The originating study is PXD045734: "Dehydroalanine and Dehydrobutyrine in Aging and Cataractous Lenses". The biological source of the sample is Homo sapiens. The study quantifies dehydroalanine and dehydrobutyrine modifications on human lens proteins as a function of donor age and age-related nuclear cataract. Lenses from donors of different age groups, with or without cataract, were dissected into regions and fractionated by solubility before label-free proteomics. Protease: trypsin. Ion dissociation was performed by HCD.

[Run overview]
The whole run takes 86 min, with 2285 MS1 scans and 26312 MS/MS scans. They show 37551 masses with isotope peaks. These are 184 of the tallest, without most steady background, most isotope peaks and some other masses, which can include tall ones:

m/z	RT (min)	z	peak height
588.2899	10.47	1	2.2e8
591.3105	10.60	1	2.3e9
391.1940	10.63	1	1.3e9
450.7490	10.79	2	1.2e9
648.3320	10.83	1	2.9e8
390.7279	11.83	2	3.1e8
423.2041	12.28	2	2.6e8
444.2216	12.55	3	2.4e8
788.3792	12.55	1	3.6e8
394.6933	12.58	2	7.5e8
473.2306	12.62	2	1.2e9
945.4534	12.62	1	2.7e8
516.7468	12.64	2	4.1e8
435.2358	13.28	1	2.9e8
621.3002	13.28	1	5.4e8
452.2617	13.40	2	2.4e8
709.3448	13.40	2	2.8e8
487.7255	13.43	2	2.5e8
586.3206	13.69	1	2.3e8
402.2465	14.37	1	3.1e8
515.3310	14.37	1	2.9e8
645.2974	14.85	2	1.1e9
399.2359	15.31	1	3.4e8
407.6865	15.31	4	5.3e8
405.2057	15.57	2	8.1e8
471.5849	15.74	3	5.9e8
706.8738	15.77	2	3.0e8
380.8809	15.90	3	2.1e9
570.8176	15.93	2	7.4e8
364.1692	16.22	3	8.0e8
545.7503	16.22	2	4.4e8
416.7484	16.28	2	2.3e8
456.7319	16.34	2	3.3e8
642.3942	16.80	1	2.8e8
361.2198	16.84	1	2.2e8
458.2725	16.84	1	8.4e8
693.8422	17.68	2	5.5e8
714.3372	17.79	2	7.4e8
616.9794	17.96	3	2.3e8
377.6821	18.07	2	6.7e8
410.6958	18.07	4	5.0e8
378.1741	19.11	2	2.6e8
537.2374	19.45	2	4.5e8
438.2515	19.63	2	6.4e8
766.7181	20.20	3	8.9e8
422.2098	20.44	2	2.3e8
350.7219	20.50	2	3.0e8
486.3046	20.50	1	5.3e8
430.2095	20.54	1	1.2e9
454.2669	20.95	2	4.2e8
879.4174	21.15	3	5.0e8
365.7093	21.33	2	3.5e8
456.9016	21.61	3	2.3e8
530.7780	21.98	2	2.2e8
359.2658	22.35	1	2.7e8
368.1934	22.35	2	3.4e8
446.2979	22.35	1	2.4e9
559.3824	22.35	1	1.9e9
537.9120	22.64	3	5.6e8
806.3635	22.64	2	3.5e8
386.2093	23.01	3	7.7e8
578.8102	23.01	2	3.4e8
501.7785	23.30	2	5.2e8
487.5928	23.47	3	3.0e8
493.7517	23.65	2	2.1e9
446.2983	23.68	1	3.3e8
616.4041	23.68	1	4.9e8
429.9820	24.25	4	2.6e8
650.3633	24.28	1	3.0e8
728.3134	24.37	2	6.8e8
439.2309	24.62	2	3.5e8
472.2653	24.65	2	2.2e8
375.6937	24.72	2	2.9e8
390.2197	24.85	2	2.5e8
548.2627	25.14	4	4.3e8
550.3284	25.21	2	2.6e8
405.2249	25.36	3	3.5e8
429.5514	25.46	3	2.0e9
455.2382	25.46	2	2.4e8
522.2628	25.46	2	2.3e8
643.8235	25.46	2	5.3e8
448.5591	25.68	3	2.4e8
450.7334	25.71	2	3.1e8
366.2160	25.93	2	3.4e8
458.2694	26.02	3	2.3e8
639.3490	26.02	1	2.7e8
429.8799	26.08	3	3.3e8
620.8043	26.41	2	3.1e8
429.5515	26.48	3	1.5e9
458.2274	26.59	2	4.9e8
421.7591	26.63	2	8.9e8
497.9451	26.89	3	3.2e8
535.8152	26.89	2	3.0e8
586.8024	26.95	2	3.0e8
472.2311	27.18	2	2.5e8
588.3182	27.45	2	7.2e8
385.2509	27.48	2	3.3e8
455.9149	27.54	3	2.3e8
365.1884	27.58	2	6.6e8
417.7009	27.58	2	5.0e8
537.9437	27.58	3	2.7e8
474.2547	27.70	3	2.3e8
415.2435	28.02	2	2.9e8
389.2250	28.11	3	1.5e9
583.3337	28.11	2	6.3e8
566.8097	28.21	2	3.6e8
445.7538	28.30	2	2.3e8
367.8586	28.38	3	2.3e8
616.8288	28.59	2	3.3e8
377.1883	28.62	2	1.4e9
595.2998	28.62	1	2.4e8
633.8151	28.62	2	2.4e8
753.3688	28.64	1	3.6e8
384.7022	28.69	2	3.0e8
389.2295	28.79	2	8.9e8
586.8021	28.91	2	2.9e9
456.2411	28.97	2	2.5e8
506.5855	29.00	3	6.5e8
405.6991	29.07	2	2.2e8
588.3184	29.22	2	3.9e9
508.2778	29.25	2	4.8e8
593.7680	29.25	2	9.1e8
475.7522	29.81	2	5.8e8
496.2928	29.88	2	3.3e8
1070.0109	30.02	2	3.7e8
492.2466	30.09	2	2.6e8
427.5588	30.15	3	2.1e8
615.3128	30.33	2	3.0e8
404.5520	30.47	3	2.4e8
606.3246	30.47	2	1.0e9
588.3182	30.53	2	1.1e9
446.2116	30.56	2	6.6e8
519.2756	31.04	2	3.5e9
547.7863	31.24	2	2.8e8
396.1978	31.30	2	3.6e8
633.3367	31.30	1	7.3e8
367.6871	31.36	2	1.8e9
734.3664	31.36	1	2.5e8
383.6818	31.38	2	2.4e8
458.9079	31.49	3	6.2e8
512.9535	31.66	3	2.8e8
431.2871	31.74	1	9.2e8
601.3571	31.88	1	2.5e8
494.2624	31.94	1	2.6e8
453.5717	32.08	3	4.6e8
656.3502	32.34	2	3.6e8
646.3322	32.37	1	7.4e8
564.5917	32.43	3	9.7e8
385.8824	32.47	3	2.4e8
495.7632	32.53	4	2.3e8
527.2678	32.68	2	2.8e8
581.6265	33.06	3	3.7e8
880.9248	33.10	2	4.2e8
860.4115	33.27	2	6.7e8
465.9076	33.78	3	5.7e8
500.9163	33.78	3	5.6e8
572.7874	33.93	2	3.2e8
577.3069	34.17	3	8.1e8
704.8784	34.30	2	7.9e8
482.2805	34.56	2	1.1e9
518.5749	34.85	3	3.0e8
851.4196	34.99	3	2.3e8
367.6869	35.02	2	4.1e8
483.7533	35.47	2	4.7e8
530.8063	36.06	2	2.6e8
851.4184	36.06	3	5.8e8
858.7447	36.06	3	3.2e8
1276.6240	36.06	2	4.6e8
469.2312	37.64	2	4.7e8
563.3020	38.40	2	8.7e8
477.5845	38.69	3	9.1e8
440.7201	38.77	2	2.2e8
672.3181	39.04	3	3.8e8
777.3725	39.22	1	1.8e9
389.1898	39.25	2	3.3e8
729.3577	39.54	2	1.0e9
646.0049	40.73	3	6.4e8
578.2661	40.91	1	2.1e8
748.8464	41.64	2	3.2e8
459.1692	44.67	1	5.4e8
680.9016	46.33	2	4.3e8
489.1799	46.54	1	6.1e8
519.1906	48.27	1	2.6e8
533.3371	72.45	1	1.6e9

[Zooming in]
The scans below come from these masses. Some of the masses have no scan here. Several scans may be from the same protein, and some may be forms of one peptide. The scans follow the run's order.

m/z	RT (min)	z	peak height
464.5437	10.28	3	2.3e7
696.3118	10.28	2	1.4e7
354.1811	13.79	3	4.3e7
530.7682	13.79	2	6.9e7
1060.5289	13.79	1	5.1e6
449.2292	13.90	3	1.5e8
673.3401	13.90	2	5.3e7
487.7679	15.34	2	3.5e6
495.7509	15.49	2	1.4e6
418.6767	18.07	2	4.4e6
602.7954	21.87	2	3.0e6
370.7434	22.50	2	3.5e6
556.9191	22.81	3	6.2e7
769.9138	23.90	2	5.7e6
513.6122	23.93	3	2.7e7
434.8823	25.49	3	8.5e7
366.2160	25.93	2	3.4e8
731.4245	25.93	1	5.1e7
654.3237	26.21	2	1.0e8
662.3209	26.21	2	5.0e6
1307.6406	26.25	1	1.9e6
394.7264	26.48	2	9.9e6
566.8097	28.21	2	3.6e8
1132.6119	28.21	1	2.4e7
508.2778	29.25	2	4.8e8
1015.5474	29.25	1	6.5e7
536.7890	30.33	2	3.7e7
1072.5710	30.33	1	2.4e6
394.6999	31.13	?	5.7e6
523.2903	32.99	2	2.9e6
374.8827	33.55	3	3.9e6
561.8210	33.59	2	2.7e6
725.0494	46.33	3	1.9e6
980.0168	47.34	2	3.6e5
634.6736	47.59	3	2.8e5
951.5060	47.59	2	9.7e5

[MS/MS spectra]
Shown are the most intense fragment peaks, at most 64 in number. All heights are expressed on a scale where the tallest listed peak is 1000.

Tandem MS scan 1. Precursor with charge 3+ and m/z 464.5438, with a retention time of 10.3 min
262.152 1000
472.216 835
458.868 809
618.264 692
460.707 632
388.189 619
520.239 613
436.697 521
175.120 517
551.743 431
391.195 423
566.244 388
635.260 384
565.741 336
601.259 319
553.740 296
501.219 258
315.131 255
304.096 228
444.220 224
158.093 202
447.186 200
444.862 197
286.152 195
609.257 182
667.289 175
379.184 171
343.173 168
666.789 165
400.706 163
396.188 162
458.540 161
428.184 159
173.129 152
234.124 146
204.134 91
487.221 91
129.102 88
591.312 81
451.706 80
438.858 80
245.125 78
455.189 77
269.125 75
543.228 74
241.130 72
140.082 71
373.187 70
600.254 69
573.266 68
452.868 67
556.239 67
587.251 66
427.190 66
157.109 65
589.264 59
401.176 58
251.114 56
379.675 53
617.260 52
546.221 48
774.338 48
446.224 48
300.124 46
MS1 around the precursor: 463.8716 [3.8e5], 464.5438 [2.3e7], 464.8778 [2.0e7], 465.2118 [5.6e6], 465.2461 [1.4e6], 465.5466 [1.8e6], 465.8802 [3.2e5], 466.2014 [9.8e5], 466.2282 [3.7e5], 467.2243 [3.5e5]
Annotation: y1 +R (175.12); y2 +S (262.15); y3 +E (391.20); y4 +E (520.24); y5 +D (635.26); y6++ +R (396.19); y7++ +E (460.71); y9++ +GE (553.74); y10++ +E (618.26); b2 +RE (286.15); b3 +G (343.17); b4 +E (472.22); b5 +E (601.26); b6++ +R (379.18); b7++ +D (436.70); b8++ +E (501.22); b9++ +E (565.74); b10++ +S (609.26); y1-H2O (157.11); y1-NH3 (158.09); y2-NH3 (245.13); y3-H2O (373.19); y5-H2O (617.26); y6-NH3 (774.34); y7-H2O++ (451.71); b2-NH3 (269.13); b4-NH3 (455.19); b7-NH3++ (428.18); b10-H2O++ (600.25); a4 (444.22); a5 (573.27); prec-H2O+++ (458.54); prec-NH3+++ (458.87); int. ERD (401.18); b9++ iso1 (566.24)
Sequence: REGEERDEESR - confident
Protein: Filensin (BFSP1, Q12934)

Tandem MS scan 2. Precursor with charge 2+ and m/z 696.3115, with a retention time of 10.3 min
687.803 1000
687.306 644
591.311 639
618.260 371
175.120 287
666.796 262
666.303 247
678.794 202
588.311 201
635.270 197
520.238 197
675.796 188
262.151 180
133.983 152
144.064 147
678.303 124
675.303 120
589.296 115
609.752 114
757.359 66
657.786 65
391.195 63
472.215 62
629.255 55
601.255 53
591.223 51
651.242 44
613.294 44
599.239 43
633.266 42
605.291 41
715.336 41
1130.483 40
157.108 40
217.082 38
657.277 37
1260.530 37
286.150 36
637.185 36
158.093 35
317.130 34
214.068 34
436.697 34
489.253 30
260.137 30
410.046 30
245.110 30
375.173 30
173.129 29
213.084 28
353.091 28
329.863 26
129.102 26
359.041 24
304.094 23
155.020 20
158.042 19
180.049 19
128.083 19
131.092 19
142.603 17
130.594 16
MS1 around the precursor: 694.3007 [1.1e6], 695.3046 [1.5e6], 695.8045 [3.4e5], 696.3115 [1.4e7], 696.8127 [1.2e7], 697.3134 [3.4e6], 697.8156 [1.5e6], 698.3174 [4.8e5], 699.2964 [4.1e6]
The same neutral mass as scan 1, in a different charge state and at about the same time. Shared peaks include that scan's b5, b7++, y1, y2, y3, y4, y5 and y10++.
Annotation: y1 +R (175.12); y2 +S (262.15); y3 +E (391.20); y4 +E (520.24); y5 +D (635.27); y10++ (618.26); b2 +RE (286.15); b4 +GE (472.22); b5 +E (601.26); b6 +R (757.36); b7++ +D (436.70); b9 +EE (1130.48); y1-H2O (157.11); y1-NH3 (158.09); y10-NH3++ (609.75); prec-H2O++ (687.31); prec-NH3++ (687.80); int. ES (217.08)
Sequence: REGEERDEESR - confident
Protein: Filensin (BFSP1, Q12934)

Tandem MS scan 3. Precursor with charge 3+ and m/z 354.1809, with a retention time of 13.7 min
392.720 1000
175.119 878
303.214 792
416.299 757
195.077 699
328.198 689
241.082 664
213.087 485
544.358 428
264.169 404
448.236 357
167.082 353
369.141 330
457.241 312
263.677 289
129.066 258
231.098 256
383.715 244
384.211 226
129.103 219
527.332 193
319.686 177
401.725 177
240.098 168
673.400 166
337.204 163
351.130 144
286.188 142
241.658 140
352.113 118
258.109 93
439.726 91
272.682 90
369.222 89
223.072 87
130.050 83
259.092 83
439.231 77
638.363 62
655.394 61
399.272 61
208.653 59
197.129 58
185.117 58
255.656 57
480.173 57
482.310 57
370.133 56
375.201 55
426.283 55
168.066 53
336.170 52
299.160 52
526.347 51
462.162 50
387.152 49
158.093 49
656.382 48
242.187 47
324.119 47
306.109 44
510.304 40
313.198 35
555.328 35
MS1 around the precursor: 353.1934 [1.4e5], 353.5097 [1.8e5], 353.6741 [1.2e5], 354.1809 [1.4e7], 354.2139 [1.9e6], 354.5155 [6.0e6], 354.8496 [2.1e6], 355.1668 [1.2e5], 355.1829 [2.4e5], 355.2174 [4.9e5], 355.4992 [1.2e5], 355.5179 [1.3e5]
Annotation: y1 +R (175.12); y2 +K (303.21); y3 +L (416.30); y3++ (208.65); y4 +Q (544.36); y4++ (272.68); y5 +E (673.40); y5++ (337.20); y6++ +E (401.73); b2 +EE (259.09); y1-NH3 (158.09); y2-NH3 (286.19); y3-NH3 (399.27); y4-H2O (526.35); y4-NH3 (527.33); y4-NH3++ (264.17); y5-H2O (655.39); y5-H2O++ (328.20); y6-H2O++ (392.72); y7-H2O++ (457.24); b2-H2O (241.08); a2 (231.10); int. EQ-H2O (240.10); int. LK (242.19); int. EQ (258.11); int. EEQ-H2O (369.14); int. EEQ (387.15)
Sequence: EEEEQLKR - confident
Protein: Gap junction alpha-3 protein (GJA3, Q9Y6H8)

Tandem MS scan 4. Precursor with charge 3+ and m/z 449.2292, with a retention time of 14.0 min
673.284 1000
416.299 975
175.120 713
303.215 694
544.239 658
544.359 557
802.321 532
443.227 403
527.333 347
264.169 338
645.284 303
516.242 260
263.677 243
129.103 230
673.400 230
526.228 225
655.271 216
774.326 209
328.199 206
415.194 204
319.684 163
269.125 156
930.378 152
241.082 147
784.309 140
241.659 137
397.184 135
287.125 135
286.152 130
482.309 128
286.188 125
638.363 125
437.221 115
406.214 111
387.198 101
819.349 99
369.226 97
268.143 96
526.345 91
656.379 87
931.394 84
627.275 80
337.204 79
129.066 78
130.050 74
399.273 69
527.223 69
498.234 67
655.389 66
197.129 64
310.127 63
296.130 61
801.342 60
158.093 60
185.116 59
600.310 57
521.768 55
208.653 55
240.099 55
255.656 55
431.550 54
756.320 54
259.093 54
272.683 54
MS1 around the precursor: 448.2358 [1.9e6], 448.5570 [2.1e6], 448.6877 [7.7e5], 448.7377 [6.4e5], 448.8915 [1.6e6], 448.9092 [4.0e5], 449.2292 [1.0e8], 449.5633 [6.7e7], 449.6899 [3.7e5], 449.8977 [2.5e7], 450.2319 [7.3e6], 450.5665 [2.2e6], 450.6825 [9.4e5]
Compared with scan 3, this peptide measures about 285.14 Da heavier. Recurring here: scan 3's y1, y2, y3, y3++, y4, y4++, y5 and y5++. Shifted by that mass: that scan's b2 to 544.24 (b4 here).
Annotation: y1 +R (175.12); y2 +K (303.22); y3 +L (416.30); y3++ (208.65); y4 +Q (544.36); y4++ (272.68); y5 +E (673.40); y5++ (337.20); y9+++ (406.21); b2 +ER (286.15); b3 +E (415.19); b4 +E (544.24); b5 +E (673.28); b6 +E (802.32); b7 +Q (930.38); y1-NH3 (158.09); y2-NH3 (286.19); y3-NH3 (399.27); y4-H2O (526.35); y4-NH3 (527.33); y4-NH3++ (264.17); y5-H2O (655.39); y5-NH3 (656.38); y5-H2O++ (328.20); y8-H2O++ (521.77); y9-NH3++ (600.31); b2-H2O (268.14); b2-NH3 (269.13); b3-H2O (397.18); b4-H2O (526.23); b5-H2O (655.27); b6-H2O (784.31); a3 (387.20); a4 (516.24); a5 (645.28); a6 (774.33); prec-H2O+++ (443.23); int. EE-H2O (241.08); int. EE (259.09)
Sequence: EREEEEQLKR - confident
Protein: Gap junction alpha-3 protein (GJA3, Q9Y6H8)

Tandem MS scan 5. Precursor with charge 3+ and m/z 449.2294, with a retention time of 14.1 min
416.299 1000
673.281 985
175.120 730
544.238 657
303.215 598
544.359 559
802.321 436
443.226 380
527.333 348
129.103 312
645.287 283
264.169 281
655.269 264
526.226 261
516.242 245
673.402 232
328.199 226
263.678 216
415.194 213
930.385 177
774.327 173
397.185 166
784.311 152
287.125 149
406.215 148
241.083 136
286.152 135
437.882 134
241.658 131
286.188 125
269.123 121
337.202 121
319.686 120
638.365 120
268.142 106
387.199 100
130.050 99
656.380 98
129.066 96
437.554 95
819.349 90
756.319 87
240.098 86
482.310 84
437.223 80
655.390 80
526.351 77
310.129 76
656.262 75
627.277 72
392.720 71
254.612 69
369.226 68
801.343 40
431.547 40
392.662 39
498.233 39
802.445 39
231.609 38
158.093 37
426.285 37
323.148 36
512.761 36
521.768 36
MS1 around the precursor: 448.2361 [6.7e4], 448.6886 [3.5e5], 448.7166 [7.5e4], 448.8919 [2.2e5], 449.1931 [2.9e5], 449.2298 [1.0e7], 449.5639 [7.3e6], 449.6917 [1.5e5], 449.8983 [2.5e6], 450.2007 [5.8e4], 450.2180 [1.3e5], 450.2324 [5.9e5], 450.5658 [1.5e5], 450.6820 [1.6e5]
Same precursor as scan 4 and at about the same time. Shared peaks include scan 4's b7, y1, y2, y3, y4, y5, y5++ and y9+++.
Annotation: y1 +R (175.12); y2 +K (303.22); y3 +L (416.30); y4 +Q (544.36); y5 +E (673.40); y5++ (337.20); y6 +E (802.45); y9+++ +REE (406.22); b2 +ER (286.15); b3 +E (415.19); b4 +E (544.24); b5 +E (673.28); b6 +E (802.32); b7 +Q (930.39); y1-NH3 (158.09); y2-NH3 (286.19); y4-H2O (526.35); y4-NH3 (527.33); y4-NH3++ (264.17); y5-H2O (655.39); y5-NH3 (656.38); y5-H2O++ (328.20); y6-H2O++ (392.72); y8-H2O++ (521.77); b2-H2O (268.14); b2-NH3 (269.12); b3-H2O (397.19); b4-H2O (526.23); b5-H2O (655.27); b6-H2O (784.31); b6-H2O++ (392.66); a3 (387.20); a4 (516.24); a5 (645.29); a6 (774.33); prec-H2O+++ (443.23)
Sequence: EREEEEQLKR - confident
Protein: Gap junction alpha-3 protein (GJA3, Q9Y6H8)

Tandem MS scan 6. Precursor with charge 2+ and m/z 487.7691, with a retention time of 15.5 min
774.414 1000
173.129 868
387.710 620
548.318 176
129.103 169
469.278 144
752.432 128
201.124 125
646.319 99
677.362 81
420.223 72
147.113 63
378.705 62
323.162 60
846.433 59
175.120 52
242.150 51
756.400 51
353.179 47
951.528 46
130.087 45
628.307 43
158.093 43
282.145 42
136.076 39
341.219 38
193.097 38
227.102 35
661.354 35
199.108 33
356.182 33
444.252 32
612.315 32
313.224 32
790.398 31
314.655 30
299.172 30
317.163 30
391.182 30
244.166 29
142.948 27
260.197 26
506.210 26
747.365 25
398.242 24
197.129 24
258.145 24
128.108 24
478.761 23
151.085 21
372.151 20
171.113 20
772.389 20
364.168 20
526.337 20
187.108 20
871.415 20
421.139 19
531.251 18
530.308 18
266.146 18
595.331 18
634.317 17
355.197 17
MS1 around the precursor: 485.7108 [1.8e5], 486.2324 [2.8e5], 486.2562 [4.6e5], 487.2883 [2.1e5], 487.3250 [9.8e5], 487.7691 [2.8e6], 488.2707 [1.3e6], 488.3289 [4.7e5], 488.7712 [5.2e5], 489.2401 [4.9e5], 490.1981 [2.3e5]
Annotation: y1 +K (147.11); y2 +P (244.17); y3 +P (341.22); y4 +G (398.24); y5 +K (526.34); y6 +E[Cation:Na] (677.36); y7 +P (774.41); y7++ (387.71); y8++ +L (444.25); b2 +SL (201.12); b6 (634.32); y1-H2O (129.10); y1-NH3 (130.09); y7-H2O (756.40); y7-H2O++ (378.71); a2 (173.13); prec-H2O++ (478.76); int. PE[Cation:Na]KGP (531.25); int. PE[Cation:Na]KGPP (628.31)
Sequence: SLPEKGPPK and a sodium ion in place of a proton (+21.982 Da), position not fixed by the fragments - fairly confident
Protein: Filensin (BFSP1, Q12934)

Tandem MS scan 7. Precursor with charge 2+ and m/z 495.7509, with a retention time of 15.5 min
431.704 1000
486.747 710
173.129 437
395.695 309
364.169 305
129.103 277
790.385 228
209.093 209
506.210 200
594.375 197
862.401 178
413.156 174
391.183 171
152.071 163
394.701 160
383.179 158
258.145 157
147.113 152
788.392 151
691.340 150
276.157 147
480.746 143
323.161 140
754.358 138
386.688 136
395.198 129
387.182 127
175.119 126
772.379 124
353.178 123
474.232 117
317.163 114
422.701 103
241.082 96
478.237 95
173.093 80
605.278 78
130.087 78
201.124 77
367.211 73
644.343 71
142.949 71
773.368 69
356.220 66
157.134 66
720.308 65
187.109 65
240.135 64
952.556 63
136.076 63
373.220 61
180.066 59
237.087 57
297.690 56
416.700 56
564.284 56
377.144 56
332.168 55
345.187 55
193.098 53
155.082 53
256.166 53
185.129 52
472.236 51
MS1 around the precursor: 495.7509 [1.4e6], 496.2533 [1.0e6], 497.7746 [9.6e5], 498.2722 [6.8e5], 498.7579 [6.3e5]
Annotation: none made
Sequence: no confident match

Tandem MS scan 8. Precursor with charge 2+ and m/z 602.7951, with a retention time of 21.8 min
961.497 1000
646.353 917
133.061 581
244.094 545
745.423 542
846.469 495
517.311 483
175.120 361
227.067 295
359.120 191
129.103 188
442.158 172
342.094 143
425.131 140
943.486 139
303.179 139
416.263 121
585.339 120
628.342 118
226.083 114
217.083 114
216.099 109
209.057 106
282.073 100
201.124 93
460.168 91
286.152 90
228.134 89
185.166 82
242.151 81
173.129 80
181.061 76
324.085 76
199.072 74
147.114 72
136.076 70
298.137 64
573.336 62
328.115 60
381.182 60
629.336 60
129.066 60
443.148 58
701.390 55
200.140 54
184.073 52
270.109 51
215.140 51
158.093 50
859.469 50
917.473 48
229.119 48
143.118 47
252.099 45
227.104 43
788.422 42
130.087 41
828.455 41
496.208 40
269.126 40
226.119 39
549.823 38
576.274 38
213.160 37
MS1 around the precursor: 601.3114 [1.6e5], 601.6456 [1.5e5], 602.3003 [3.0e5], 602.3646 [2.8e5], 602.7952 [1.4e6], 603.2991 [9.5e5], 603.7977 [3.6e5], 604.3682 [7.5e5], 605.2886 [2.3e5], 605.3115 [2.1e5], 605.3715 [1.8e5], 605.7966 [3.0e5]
Annotation: y1 +R (175.12); y2 +Q (303.18); y3 +L (416.26); y4 +T (517.31); y5 +E (646.35); y6 +V (745.42); y7 +T (846.47); y8 +N[Deamidated] (961.50); b2 +DQ (244.09); b3 +N[Deamidated] (359.12); b4 +T (460.17); y1-NH3 (158.09); y2-NH3 (286.15); y5-H2O (628.34); y7-H2O (828.46); y8-H2O (943.49); b2-H2O (226.08); b2-NH3 (227.07); b3-NH3 (342.09); b4-H2O (442.16); a2 (216.10); int. TV-CO (173.13); int. N[Deamidated]T-H2O (199.07); int. TV (201.12); int. TL (215.14); int. N[Deamidated]T (217.08); int. VE (229.12); int. LQ (242.15)
Sequence: DQN[Deamidated]TVETLQR - confident
Protein: Spectrin beta chain, non-erythrocytic 1 (SPTBN1, Q01082)

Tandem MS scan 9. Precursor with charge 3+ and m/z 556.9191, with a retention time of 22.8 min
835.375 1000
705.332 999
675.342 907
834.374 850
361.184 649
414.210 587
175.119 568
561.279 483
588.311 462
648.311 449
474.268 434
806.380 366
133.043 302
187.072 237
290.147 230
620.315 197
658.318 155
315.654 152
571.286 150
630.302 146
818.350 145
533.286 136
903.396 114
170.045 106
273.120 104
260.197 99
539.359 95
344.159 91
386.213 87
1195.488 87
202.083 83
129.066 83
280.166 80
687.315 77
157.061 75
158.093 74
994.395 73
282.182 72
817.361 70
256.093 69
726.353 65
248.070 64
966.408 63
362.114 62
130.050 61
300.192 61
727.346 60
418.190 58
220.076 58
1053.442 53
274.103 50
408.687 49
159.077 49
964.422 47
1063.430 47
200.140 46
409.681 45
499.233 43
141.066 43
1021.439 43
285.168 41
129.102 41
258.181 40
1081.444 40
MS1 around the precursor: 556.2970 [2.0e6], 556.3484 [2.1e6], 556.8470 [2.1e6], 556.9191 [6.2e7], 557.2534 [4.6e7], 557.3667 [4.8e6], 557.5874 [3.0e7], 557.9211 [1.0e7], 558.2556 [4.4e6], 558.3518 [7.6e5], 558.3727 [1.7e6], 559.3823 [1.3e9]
Annotation: none made
Sequence: unidentified

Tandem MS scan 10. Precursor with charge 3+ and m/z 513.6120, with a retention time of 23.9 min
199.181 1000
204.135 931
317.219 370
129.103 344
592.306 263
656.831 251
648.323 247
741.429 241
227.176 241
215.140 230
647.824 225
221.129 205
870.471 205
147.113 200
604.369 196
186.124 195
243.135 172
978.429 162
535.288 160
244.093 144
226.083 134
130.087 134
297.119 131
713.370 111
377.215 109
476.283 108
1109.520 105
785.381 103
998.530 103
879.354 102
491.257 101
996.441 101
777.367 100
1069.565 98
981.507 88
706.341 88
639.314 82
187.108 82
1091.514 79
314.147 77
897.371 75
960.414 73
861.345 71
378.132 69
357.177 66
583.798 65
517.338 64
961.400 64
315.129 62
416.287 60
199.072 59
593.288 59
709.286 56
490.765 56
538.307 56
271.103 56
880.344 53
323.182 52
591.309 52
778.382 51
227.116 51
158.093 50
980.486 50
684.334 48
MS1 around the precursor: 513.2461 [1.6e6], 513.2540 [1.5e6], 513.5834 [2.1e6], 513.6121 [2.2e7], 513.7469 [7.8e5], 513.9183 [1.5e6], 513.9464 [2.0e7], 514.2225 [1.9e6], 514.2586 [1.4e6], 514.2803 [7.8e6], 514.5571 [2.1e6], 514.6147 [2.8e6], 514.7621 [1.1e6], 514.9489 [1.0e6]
Annotation: y1 +K (147.11); y2 +G (204.14); y3 +I (317.22); y4 +V (416.29); y5 +T (517.34); y6 +S (604.37); y7 +H (741.43); y8 +E (870.47); y9 +Q (998.53); y10 +A (1069.57); y10++ (535.29); y11++ +N (592.31); y12++ +E (656.83); y13++ +L (713.37); b2 +LL (227.18); y1-H2O (129.10); y1-NH3 (130.09); y2-H2O (186.12); y2-NH3 (187.11); y9-NH3 (981.51); y9-H2O++ (490.77); y9-NH3++ (491.26); y11-NH3++ (583.80); y12-H2O++ (647.82); y12-NH3++ (648.32); a2 (199.18); int. LE-CO (215.14); int. EN-H2O (226.08); int. LE (243.14); int. EN (244.09); int. ENA-H2O (297.12); int. NAQ (314.15); int. ENA (315.13); int. LEN (357.18)
Sequence: LLENAQEHSTVIGK - confident
Protein: Gap junction alpha-3 protein (GJA3, Q9Y6H8)

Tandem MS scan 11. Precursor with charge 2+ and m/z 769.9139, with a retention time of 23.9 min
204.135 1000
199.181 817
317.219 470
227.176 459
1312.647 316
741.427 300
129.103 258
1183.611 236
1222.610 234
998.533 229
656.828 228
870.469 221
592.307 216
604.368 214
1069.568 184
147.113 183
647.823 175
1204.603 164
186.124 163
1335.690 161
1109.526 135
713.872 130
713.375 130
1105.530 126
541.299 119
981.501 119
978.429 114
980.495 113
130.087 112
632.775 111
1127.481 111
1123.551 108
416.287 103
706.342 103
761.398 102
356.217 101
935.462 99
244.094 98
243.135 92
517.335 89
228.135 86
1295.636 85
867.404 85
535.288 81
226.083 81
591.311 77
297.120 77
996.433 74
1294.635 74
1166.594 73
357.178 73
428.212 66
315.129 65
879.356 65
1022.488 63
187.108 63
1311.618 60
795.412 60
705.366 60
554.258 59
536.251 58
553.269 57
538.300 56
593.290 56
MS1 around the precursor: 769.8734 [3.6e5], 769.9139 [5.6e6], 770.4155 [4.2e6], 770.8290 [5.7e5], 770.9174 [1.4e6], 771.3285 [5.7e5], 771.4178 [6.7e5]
The same neutral mass as scan 10, in a different charge state and at about the same time. Shared peaks include that scan's y7, y8, y9, y10, y10++, y11++, y12++ and y13++.
Annotation: y1 +K (147.11); y2 +G (204.14); y3 +I (317.22); y4 +V (416.29); y5 +T (517.34); y6 +S (604.37); y7 +H (741.43); y8 +E (870.47); y9 +Q (998.53); y10 +A (1069.57); y10++ (535.29); y11 +N (1183.61); y11++ (592.31); y12 +E (1312.65); y12++ (656.83); y13++ +L (713.38); b2 +LL (227.18); b3 +E (356.22); b5 +NA (541.30); b8 +QEH (935.46); b9 +S (1022.49); b10 +T (1123.55); b11 +V (1222.61); b12 +I (1335.69); y1-H2O (129.10); y1-NH3 (130.09); y2-H2O (186.12); y2-NH3 (187.11); y9-NH3 (981.50); y11-NH3 (1166.59); y12-H2O (1294.64); y12-NH3 (1295.64); y12-H2O++ (647.82); b10-H2O (1105.53); b10-H2O++ (553.27); b11-H2O (1204.60); a2 (199.18); prec-NH3++ (761.40); int. EN-H2O (226.08); int. LE (243.14); int. EN (244.09); int. ENA-H2O (297.12); int. ENA (315.13); int. LEN (357.18); int. LENA (428.21); y13++ iso1 (713.87)
Sequence: LLENAQEHSTVIGK - confident
Protein: Gap junction alpha-3 protein (GJA3, Q9Y6H8)

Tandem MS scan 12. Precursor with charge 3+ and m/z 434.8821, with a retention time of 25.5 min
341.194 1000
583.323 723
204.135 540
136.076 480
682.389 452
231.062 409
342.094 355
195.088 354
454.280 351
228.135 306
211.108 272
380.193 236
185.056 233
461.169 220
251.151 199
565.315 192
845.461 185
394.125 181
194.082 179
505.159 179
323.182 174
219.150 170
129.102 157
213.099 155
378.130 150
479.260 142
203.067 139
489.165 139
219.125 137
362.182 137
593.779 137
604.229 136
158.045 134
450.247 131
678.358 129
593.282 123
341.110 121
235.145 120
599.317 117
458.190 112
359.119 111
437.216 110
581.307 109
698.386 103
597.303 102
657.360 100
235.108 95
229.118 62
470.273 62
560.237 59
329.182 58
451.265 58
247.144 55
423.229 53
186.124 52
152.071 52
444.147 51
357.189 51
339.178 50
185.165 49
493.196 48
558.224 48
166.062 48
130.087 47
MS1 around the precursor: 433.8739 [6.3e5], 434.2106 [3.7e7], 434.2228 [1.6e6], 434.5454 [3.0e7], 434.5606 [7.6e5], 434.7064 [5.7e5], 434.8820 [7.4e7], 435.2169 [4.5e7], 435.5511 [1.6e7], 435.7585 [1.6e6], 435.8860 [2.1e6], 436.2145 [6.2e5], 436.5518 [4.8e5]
Annotation: none made
Sequence: no peptide assigned

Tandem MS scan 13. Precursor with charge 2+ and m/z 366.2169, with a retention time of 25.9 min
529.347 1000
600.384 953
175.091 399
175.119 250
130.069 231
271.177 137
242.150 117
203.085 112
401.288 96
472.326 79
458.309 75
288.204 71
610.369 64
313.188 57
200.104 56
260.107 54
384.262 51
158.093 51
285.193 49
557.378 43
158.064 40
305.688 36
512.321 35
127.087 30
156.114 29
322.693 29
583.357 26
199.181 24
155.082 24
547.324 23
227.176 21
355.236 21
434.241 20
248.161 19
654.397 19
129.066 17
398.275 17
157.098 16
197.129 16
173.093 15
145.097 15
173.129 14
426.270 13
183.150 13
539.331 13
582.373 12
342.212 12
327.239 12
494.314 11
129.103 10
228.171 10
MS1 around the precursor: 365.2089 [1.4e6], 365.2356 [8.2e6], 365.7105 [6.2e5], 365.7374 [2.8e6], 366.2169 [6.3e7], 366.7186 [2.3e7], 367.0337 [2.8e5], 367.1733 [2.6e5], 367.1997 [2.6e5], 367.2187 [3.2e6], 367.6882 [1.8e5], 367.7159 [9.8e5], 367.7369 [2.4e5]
Annotation: y1 +R (175.12); y2 +L (288.20); y3 +L (401.29); y4 +A (472.33); y5 +G (529.35); y6 +A (600.38); b2 +MA (203.09); b3 +G (260.11); y1-NH3 (158.09); y2-NH3 (271.18); y3-NH3 (384.26); y5-NH3 (512.32); y6-NH3 (583.36); a2 (175.09); int. AG (129.07); int. LL-CO (199.18); int. AGA (200.10); int. LL (227.18); int. GAL (242.15); int. AGAL (313.19); int. GALL (355.24)
Sequence: MAGALLR - confident
Protein: Gap junction alpha-3 protein (GJA3, Q9Y6H8)

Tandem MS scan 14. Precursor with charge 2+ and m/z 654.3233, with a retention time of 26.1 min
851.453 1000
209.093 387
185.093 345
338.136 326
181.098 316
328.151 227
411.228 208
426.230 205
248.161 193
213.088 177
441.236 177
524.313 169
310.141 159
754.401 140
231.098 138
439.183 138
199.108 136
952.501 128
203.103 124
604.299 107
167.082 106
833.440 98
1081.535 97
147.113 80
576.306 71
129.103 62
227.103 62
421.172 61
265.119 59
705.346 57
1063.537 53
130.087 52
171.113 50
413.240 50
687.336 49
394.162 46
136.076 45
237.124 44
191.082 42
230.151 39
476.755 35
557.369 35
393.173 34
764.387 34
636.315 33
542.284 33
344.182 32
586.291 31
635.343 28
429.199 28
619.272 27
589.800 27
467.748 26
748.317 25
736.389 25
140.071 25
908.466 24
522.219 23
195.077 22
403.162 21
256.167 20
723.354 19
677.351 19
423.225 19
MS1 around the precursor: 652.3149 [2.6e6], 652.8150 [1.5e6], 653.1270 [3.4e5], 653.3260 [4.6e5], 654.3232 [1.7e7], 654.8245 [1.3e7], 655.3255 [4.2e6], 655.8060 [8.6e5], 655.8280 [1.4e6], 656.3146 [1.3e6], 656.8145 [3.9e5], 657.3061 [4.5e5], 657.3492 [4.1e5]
Annotation: y1 +K (147.11); y2 +T (248.16); y3 +Y (411.23); y4 +L (524.31); y6 +TE (754.40); y7 +P (851.45); y7++ (426.23); y8 +T (952.50); y8++ (476.76); y9 +E (1081.54); y10++ +P (589.80); b2 +EP (227.10); y1-H2O (129.10); y1-NH3 (130.09); y2-H2O (230.15); y5-H2O (635.34); y6-H2O (736.39); y7-H2O (833.44); y8-H2O++ (467.75); y9-H2O (1063.54); b2-H2O (209.09); b3-H2O (338.14); b4-H2O (439.18); a2 (199.11); a3 (328.15); int. ET-CO (203.10); int. ET-H2O (213.09); int. ET (231.10); int. YT-CO (237.12); int. YT (265.12); int. TEL (344.18); int. ETPT (429.20); int. PTEL (441.24); int. PTELY (604.30); int. PTELYT (705.35); imm. Y (136.08)
Sequence: EPETPTELYTK - confident
Protein: Filensin (BFSP1, Q12934)

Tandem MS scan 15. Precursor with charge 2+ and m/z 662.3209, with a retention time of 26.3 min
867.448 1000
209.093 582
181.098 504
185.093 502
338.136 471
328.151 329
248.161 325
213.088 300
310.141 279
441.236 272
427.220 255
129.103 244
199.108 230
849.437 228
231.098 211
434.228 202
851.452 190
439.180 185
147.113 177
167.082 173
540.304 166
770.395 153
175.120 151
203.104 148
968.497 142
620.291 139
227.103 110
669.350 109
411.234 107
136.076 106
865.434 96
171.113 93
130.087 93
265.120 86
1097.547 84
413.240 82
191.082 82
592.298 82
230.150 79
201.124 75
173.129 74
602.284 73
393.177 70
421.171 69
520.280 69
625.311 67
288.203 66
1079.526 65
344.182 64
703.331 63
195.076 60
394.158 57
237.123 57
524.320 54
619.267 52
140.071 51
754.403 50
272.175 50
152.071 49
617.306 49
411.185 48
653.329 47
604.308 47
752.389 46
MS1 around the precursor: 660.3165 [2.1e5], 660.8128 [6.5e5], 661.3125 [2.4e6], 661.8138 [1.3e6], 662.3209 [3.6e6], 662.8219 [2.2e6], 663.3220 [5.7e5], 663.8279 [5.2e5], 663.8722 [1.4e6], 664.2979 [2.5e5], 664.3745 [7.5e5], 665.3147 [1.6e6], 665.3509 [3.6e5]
Annotation: none made
Sequence: unassigned

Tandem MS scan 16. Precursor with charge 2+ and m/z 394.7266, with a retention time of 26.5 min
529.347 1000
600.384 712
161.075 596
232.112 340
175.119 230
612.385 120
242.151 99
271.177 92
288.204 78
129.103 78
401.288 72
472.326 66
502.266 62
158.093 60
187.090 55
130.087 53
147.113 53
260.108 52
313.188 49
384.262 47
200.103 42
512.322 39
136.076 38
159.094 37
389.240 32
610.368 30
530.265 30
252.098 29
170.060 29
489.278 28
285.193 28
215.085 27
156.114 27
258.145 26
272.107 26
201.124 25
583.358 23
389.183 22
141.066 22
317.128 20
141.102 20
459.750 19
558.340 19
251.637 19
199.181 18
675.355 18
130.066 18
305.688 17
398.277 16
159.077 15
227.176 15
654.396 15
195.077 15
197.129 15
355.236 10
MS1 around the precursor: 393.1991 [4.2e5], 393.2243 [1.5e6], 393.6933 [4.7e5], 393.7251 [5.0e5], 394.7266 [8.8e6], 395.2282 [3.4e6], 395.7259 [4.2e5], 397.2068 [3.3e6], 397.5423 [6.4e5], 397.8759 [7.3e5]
Compared with scan 13, the neutral mass is about 57.02 Da heavier. Shared peaks include that scan's y1, y2, y3, y4, y5 and y6. Shifted by that mass: scan 13's b2 to 260.11, b3 to 317.13.
Annotation: y1 +R (175.12); y2 +L (288.20); y3 +L (401.29); y4 +A (472.33); y5 +G (529.35); y6 +A (600.38); b2 +[Carbamidomethyl]-MA (260.11); b3 +G (317.13); y1-NH3 (158.09); y2-NH3 (271.18); y3-NH3 (384.26); y5-NH3 (512.32); y6-NH3 (583.36); a1 (161.08); a2 (232.11); int. LL-CO (199.18); int. AGA (200.10); int. LL (227.18); int. GAL (242.15); int. AGAL (313.19); int. GALL (355.24)
Sequence: [Carbamidomethyl]-MAGALLR - fairly confident
Protein: Gap junction alpha-3 protein (GJA3, Q9Y6H8)

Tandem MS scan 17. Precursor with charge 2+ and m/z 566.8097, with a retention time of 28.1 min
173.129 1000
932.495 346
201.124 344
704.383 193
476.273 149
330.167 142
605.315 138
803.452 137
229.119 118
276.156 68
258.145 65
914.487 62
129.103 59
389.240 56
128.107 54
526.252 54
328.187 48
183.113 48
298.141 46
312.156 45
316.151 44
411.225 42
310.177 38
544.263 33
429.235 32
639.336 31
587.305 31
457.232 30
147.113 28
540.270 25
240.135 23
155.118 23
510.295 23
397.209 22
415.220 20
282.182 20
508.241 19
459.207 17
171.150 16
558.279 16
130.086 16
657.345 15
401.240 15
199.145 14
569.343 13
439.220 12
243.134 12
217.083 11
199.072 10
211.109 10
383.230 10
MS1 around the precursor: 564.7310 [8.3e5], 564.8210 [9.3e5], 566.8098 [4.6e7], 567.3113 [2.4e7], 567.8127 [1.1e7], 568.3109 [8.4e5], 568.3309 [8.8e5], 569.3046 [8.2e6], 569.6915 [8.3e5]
Annotation: y1 +K (147.11); y2 +E (276.16); y3 +I (389.24); y4 +S (476.27); y5 +E (605.32); y6 +V (704.38); y7 +V (803.45); y8 +E (932.50); b2 +TV (201.12); b3 +E (330.17); b4 +V (429.24); b6 +VE (657.35); y1-H2O (129.10); y1-NH3 (130.09); y2-H2O (258.15); y5-H2O (587.31); y8-H2O (914.49); b2-H2O (183.11); b3-H2O (312.16); b4-H2O (411.23); b5-H2O (510.30); b6-H2O (639.34); a2 (173.13); a4 (401.24); int. VV-CO (171.15); int. ES-H2O (199.07); int. VV (199.15); int. VE-H2O (211.11); int. ES (217.08); int. VE (229.12); int. IE (243.13); int. VES-H2O (298.14); int. VEV-H2O (310.18); int. VES (316.15); int. VEV (328.19); int. VVES (415.22); int. EVVE (457.23); int. ESIE (459.21)
Sequence: TVEVVESIEK - confident
Protein: Filensin (BFSP1, Q12934)

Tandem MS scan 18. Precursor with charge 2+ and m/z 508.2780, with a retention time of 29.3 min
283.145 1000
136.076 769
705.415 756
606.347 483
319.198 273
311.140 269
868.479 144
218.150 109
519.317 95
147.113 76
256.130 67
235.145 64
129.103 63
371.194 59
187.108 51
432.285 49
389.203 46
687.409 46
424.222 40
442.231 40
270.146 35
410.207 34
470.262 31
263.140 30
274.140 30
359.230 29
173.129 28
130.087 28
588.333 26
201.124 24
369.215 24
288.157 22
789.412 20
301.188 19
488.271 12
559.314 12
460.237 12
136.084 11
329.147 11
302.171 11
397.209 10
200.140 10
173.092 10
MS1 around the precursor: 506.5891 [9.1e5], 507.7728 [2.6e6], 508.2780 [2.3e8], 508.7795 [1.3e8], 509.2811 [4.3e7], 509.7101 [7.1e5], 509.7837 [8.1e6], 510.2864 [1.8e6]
Annotation: y1 +K (147.11); y2 +A (218.15); y3 +T (319.20); y4 +I (432.29); y5 +S (519.32); y6 +S (606.35); y7 +V (705.42); y8 +Y (868.48); b2 +FY (311.14); b3 +V (410.21); y1-H2O (129.10); y1-NH3 (130.09); y2-H2O (200.14); y2-NH3 (201.12); y3-H2O (301.19); y3-NH3 (302.17); y6-H2O (588.33); y7-H2O (687.41); a2 (283.15); int. TA (173.09); int. VS (187.11); int. YV-CO (235.15); int. VSS-H2O (256.13); int. YV (263.14); int. SSI-H2O (270.15); int. VSS (274.14); int. SSI (288.16); int. SSIT (389.20); imm. Y (136.08)
Sequence: FYVSSITAK - confident
Protein: Filensin (BFSP1, Q12934)

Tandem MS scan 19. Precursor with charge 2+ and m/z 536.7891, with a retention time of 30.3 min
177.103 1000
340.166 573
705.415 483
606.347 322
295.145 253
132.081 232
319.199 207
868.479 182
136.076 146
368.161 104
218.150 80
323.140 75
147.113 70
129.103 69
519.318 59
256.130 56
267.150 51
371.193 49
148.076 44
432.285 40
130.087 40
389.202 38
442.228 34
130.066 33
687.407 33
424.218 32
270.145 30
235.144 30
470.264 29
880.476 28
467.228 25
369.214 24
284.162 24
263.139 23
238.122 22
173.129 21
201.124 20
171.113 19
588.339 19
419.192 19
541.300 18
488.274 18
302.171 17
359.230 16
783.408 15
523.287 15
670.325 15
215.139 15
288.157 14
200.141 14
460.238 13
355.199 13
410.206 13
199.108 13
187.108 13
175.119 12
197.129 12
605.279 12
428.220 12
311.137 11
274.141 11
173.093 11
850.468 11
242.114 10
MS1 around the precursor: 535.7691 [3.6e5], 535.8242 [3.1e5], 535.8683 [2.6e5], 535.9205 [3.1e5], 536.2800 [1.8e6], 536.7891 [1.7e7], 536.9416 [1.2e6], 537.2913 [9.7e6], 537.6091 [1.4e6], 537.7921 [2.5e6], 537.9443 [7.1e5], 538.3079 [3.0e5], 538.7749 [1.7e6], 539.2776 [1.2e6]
Against scan 18, this peptide measures about 57.02 Da heavier. Shared peaks include that scan's y1, y2, y3, y4, y5, y6, y7 and y8. Shifted by that mass: scan 18's b2 to 368.16, b3 to 467.23.
Annotation: y1 +K (147.11); y2 +A (218.15); y3 +T (319.20); y4 +I (432.29); y5 +S (519.32); y6 +S (606.35); y7 +V (705.42); y8 +Y (868.48); b2 +[Carbamidomethyl]-FY (368.16); b3 +V (467.23); y1-H2O (129.10); y1-NH3 (130.09); y2-H2O (200.14); y2-NH3 (201.12); y3-NH3 (302.17); y6-H2O (588.34); y7-H2O (687.41); y8-H2O (850.47); a1 (177.10); a2 (340.17); int. TA (173.09); int. VS (187.11); int. IT-H2O (197.13); int. IT (215.14); int. YV-CO (235.14); int. VSS-H2O (256.13); int. YV (263.14); int. SSI-H2O (270.15); int. VSS (274.14); int. SSI (288.16); int. SSIT (389.20); imm. Y (136.08)
Sequence: [Carbamidomethyl]-FYVSSITAK - fairly confident
Protein: Filensin (BFSP1, Q12934)

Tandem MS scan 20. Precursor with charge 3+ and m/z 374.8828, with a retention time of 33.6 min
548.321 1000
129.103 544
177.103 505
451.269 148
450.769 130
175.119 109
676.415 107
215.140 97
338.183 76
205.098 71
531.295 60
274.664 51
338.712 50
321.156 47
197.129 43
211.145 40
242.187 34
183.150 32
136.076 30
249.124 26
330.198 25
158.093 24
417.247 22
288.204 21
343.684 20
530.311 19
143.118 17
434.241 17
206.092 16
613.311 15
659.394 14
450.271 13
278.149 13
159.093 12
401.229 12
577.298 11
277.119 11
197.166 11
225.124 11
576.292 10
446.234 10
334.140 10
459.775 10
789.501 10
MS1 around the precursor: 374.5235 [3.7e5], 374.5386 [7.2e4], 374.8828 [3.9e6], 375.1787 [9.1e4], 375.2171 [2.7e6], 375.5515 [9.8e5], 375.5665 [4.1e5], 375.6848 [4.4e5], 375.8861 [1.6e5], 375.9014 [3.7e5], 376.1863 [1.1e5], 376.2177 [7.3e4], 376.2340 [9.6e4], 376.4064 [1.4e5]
Annotation: y1 +R (175.12); y2 +Y (338.18); y3 +L (451.27); y4 +P (548.32); y4++ (274.66); y5 +K (676.42); y5++ (338.71); y6 +L (789.50); y7++ +E (459.78); b2 +GF (205.10); b3 +E (334.14); y1-NH3 (158.09); y2-NH3 (321.16); y3-NH3 (434.24); y4-H2O (530.31); y4-NH3 (531.30); y5-NH3 (659.39); y5-NH3++ (330.20); y7-H2O++ (450.77); a2 (177.10); int. PL-CO (183.15); int. PL (211.15); int. LK (242.19); int. FE-CO (249.12); int. FE (277.12); imm. Y (136.08)
Sequence: GFELKPLYR - confident
Protein: Gap junction alpha-3 protein (GJA3, Q9Y6H8)

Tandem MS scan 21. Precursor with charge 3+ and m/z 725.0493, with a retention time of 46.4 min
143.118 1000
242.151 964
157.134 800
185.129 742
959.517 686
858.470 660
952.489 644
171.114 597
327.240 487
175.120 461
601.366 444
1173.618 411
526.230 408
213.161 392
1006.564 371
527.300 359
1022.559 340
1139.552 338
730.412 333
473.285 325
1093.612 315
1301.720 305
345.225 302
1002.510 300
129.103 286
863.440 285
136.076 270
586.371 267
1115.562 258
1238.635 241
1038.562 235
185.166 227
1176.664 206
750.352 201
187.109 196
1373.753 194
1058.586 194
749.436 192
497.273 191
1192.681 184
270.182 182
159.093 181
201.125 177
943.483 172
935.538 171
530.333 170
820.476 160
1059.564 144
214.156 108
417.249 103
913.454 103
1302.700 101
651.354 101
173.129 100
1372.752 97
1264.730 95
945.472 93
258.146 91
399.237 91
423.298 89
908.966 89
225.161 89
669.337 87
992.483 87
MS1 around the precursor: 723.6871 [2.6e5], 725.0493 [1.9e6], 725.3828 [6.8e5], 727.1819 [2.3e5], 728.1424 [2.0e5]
Annotation: y1 +R (175.12); y3 +LE (417.25); y4 +L (530.33); y5 +A (601.37); y6 +E (730.41); y8 +GA (858.47); y9 +T (959.52); y10 +V (1058.59); y11 +D (1173.62); y12 +K (1301.72); y12++ (651.35); y13 +A (1372.75); y17++ (908.97); y18++ +S (952.49); b2 +GL (171.11); b3 +V (270.18); b11 (1115.56); y3-H2O (399.24); y18-H2O++ (943.48); a2 (143.12); int. VTG (258.15)
Sequence: GLVSSDELAKDVTGAEALLER - confident
Protein: Spectrin alpha chain, non-erythrocytic 1 (SPTAN1, Q13813)

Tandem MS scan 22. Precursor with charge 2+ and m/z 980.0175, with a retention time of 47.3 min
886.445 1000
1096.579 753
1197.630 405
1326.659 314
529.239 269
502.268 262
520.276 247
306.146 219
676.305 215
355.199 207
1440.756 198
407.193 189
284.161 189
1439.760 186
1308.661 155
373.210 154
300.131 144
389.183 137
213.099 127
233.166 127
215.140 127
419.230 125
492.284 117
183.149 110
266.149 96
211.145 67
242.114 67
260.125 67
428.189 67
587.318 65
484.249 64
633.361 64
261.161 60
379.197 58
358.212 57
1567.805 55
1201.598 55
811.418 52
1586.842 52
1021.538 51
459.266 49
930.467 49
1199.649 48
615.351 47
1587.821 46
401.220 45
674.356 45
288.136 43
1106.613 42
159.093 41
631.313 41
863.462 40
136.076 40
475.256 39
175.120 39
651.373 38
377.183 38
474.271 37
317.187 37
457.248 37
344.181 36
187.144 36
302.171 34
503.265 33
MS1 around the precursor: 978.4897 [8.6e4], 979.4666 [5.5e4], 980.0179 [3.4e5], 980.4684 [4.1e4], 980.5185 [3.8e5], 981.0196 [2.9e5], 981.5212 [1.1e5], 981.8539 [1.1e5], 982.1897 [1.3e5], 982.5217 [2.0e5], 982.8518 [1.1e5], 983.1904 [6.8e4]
Annotation: y2 +HG (213.10); y3 +S (300.13); y4 +Q (428.19); y5 +T (529.24); y6 +F (676.31); y8 +PL (886.45); y10 +PI (1096.58); y11 +T (1197.63); y12 +E (1326.66); y13 +I (1439.76); y14 +F (1586.84); b2 +LT (215.14); b3 +S (302.17); b4 +A (373.21); b5 +F (520.28); b6 +I (633.36); b8 +ET (863.46); y12-H2O (1308.66); b3-H2O (284.16); b4-H2O (355.20); b5-H2O (502.27); b6-H2O (615.35); a2 (187.14); a5 (492.28); int. PI-CO (183.15); int. PI (211.15); int. FI-CO (233.17); int. TSA-H2O (242.11); int. TSA (260.13); int. FI (261.16); int. SAF-H2O (288.14); int. SAF (306.15); int. IET (344.18); int. PLF (358.21); int. FTQ (377.18); int. TSAF (407.19); int. SAFI (419.23); int. PLFTQ (587.32); int. PLFTQS (674.36); y13 iso1 (1440.76)
Sequence: LTSAFIETPIPLFTQSHG - confident
Protein: Filensin (BFSP1, Q12934)

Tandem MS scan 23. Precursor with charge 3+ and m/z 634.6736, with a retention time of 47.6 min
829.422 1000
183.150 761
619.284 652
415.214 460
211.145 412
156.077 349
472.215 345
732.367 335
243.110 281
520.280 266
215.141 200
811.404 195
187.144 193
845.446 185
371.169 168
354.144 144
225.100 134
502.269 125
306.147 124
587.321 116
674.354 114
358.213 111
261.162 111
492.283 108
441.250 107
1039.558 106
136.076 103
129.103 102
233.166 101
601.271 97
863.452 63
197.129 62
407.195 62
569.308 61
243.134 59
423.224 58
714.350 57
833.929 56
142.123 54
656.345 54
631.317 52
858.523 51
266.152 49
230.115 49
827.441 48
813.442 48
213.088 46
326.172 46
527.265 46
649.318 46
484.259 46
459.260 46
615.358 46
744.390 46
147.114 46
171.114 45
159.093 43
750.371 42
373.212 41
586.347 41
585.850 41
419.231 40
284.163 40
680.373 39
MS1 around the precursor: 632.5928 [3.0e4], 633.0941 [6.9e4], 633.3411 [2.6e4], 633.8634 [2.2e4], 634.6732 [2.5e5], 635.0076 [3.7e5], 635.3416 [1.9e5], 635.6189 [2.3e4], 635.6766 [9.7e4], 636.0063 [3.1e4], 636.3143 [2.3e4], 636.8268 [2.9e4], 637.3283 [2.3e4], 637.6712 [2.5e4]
Against scan 22, this peptide measures about 57.02 Da lighter. Recurring here: that scan's b2, b4, b5 and b8. Shifted by that mass: that scan's y2 to 156.08 (y1 here), y3 to 243.11 (y2 here), y4 to 371.17 (y3 here), y5 to 472.22 (y4 here), y6 to 619.28 (y5 here).
Annotation: y1 +H (156.08); y2 +S (243.11); y3 +Q (371.17); y4 +T (472.22); y5 +F (619.28); y6 +L (732.37); y7 +P (829.42); y7++ (415.21); y9 +PI (1039.56); b2 +LT (215.14); b4 +SA (373.21); b5 +F (520.28); b8 +IET (863.45); y2-H2O (225.10); y3-NH3 (354.14); y5-H2O (601.27); y6-H2O (714.35); y7-H2O (811.40); b2-H2O (197.13); b3-H2O (284.16); b5-H2O (502.27); b6-H2O (615.36); b7-H2O (744.39); b8-H2O (845.45); a2 (187.14); a5 (492.28); int. PI-CO (183.15); int. PI (211.15); int. TQ (230.12); int. FI-CO (233.17); int. IE (243.13); int. FI (261.16); int. SAF (306.15); int. PLF (358.21); int. TSAF (407.20); int. SAFI (419.23); int. PLFT (459.26); int. PLFTQ (587.32); int. PLFTQS (674.35)
Sequence: LTSAFIETPIPLFTQSH - confident
Protein: Filensin (BFSP1, Q12934)

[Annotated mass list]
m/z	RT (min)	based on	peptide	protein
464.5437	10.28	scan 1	REGEERDEESR	BFSP1
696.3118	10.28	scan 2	REGEERDEESR	BFSP1
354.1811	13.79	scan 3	EEEEQLKR	GJA3
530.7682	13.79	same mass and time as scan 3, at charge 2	EEEEQLKR	GJA3
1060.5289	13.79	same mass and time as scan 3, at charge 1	EEEEQLKR	GJA3
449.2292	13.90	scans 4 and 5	EREEEEQLKR	GJA3
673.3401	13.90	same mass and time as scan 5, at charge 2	EREEEEQLKR	GJA3
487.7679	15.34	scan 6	SLPEKGPPK + a sodium ion in place of a proton (+21.982 Da) (site open)	BFSP1
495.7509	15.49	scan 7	unassigned	-
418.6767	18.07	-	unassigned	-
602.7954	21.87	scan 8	DQN[Deamidated]TVETLQR	SPTBN1
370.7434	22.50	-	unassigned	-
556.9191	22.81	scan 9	unassigned	-
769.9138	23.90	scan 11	LLENAQEHSTVIGK	GJA3
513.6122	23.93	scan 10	LLENAQEHSTVIGK	GJA3
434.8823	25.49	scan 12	unassigned	-
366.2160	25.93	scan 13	MAGALLR	GJA3
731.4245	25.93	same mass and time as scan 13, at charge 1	MAGALLR	GJA3
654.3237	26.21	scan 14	EPETPTELYTK	BFSP1
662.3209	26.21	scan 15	unassigned	-
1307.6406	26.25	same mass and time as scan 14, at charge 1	EPETPTELYTK	BFSP1
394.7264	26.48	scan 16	[Carbamidomethyl]-MAGALLR	GJA3
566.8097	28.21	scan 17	TVEVVESIEK	BFSP1
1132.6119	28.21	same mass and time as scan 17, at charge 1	TVEVVESIEK	BFSP1
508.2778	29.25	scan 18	FYVSSITAK	BFSP1
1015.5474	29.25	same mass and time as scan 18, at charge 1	FYVSSITAK	BFSP1
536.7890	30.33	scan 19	[Carbamidomethyl]-FYVSSITAK	BFSP1
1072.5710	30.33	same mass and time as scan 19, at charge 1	[Carbamidomethyl]-FYVSSITAK	BFSP1
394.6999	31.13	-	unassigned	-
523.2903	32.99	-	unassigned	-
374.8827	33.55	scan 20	GFELKPLYR	GJA3
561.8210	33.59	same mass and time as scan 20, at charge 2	GFELKPLYR	GJA3
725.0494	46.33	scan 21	GLVSSDELAKDVTGAEALLER	SPTAN1
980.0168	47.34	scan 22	LTSAFIETPIPLFTQSHG	BFSP1
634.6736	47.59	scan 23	LTSAFIETPIPLFTQSH	BFSP1
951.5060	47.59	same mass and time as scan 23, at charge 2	LTSAFIETPIPLFTQSH	BFSP1

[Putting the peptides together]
- Scans 1, 2, 6, 14, 17, 18, 19, 22 and 23: 7 peptides of Filensin (BFSP1, Q12934). These scans cover residues 320-337, 457-467, 484-492, 560-570, 607-615 and 621-630 of its 665 residues.
- Scans 3, 4, 5, 10, 11, 13, 16 and 20: 5 peptides of Gap junction alpha-3 protein (GJA3, Q9Y6H8). These scans cover residues 10-23, 108-117, 141-147 and 172-180 of its 435 residues.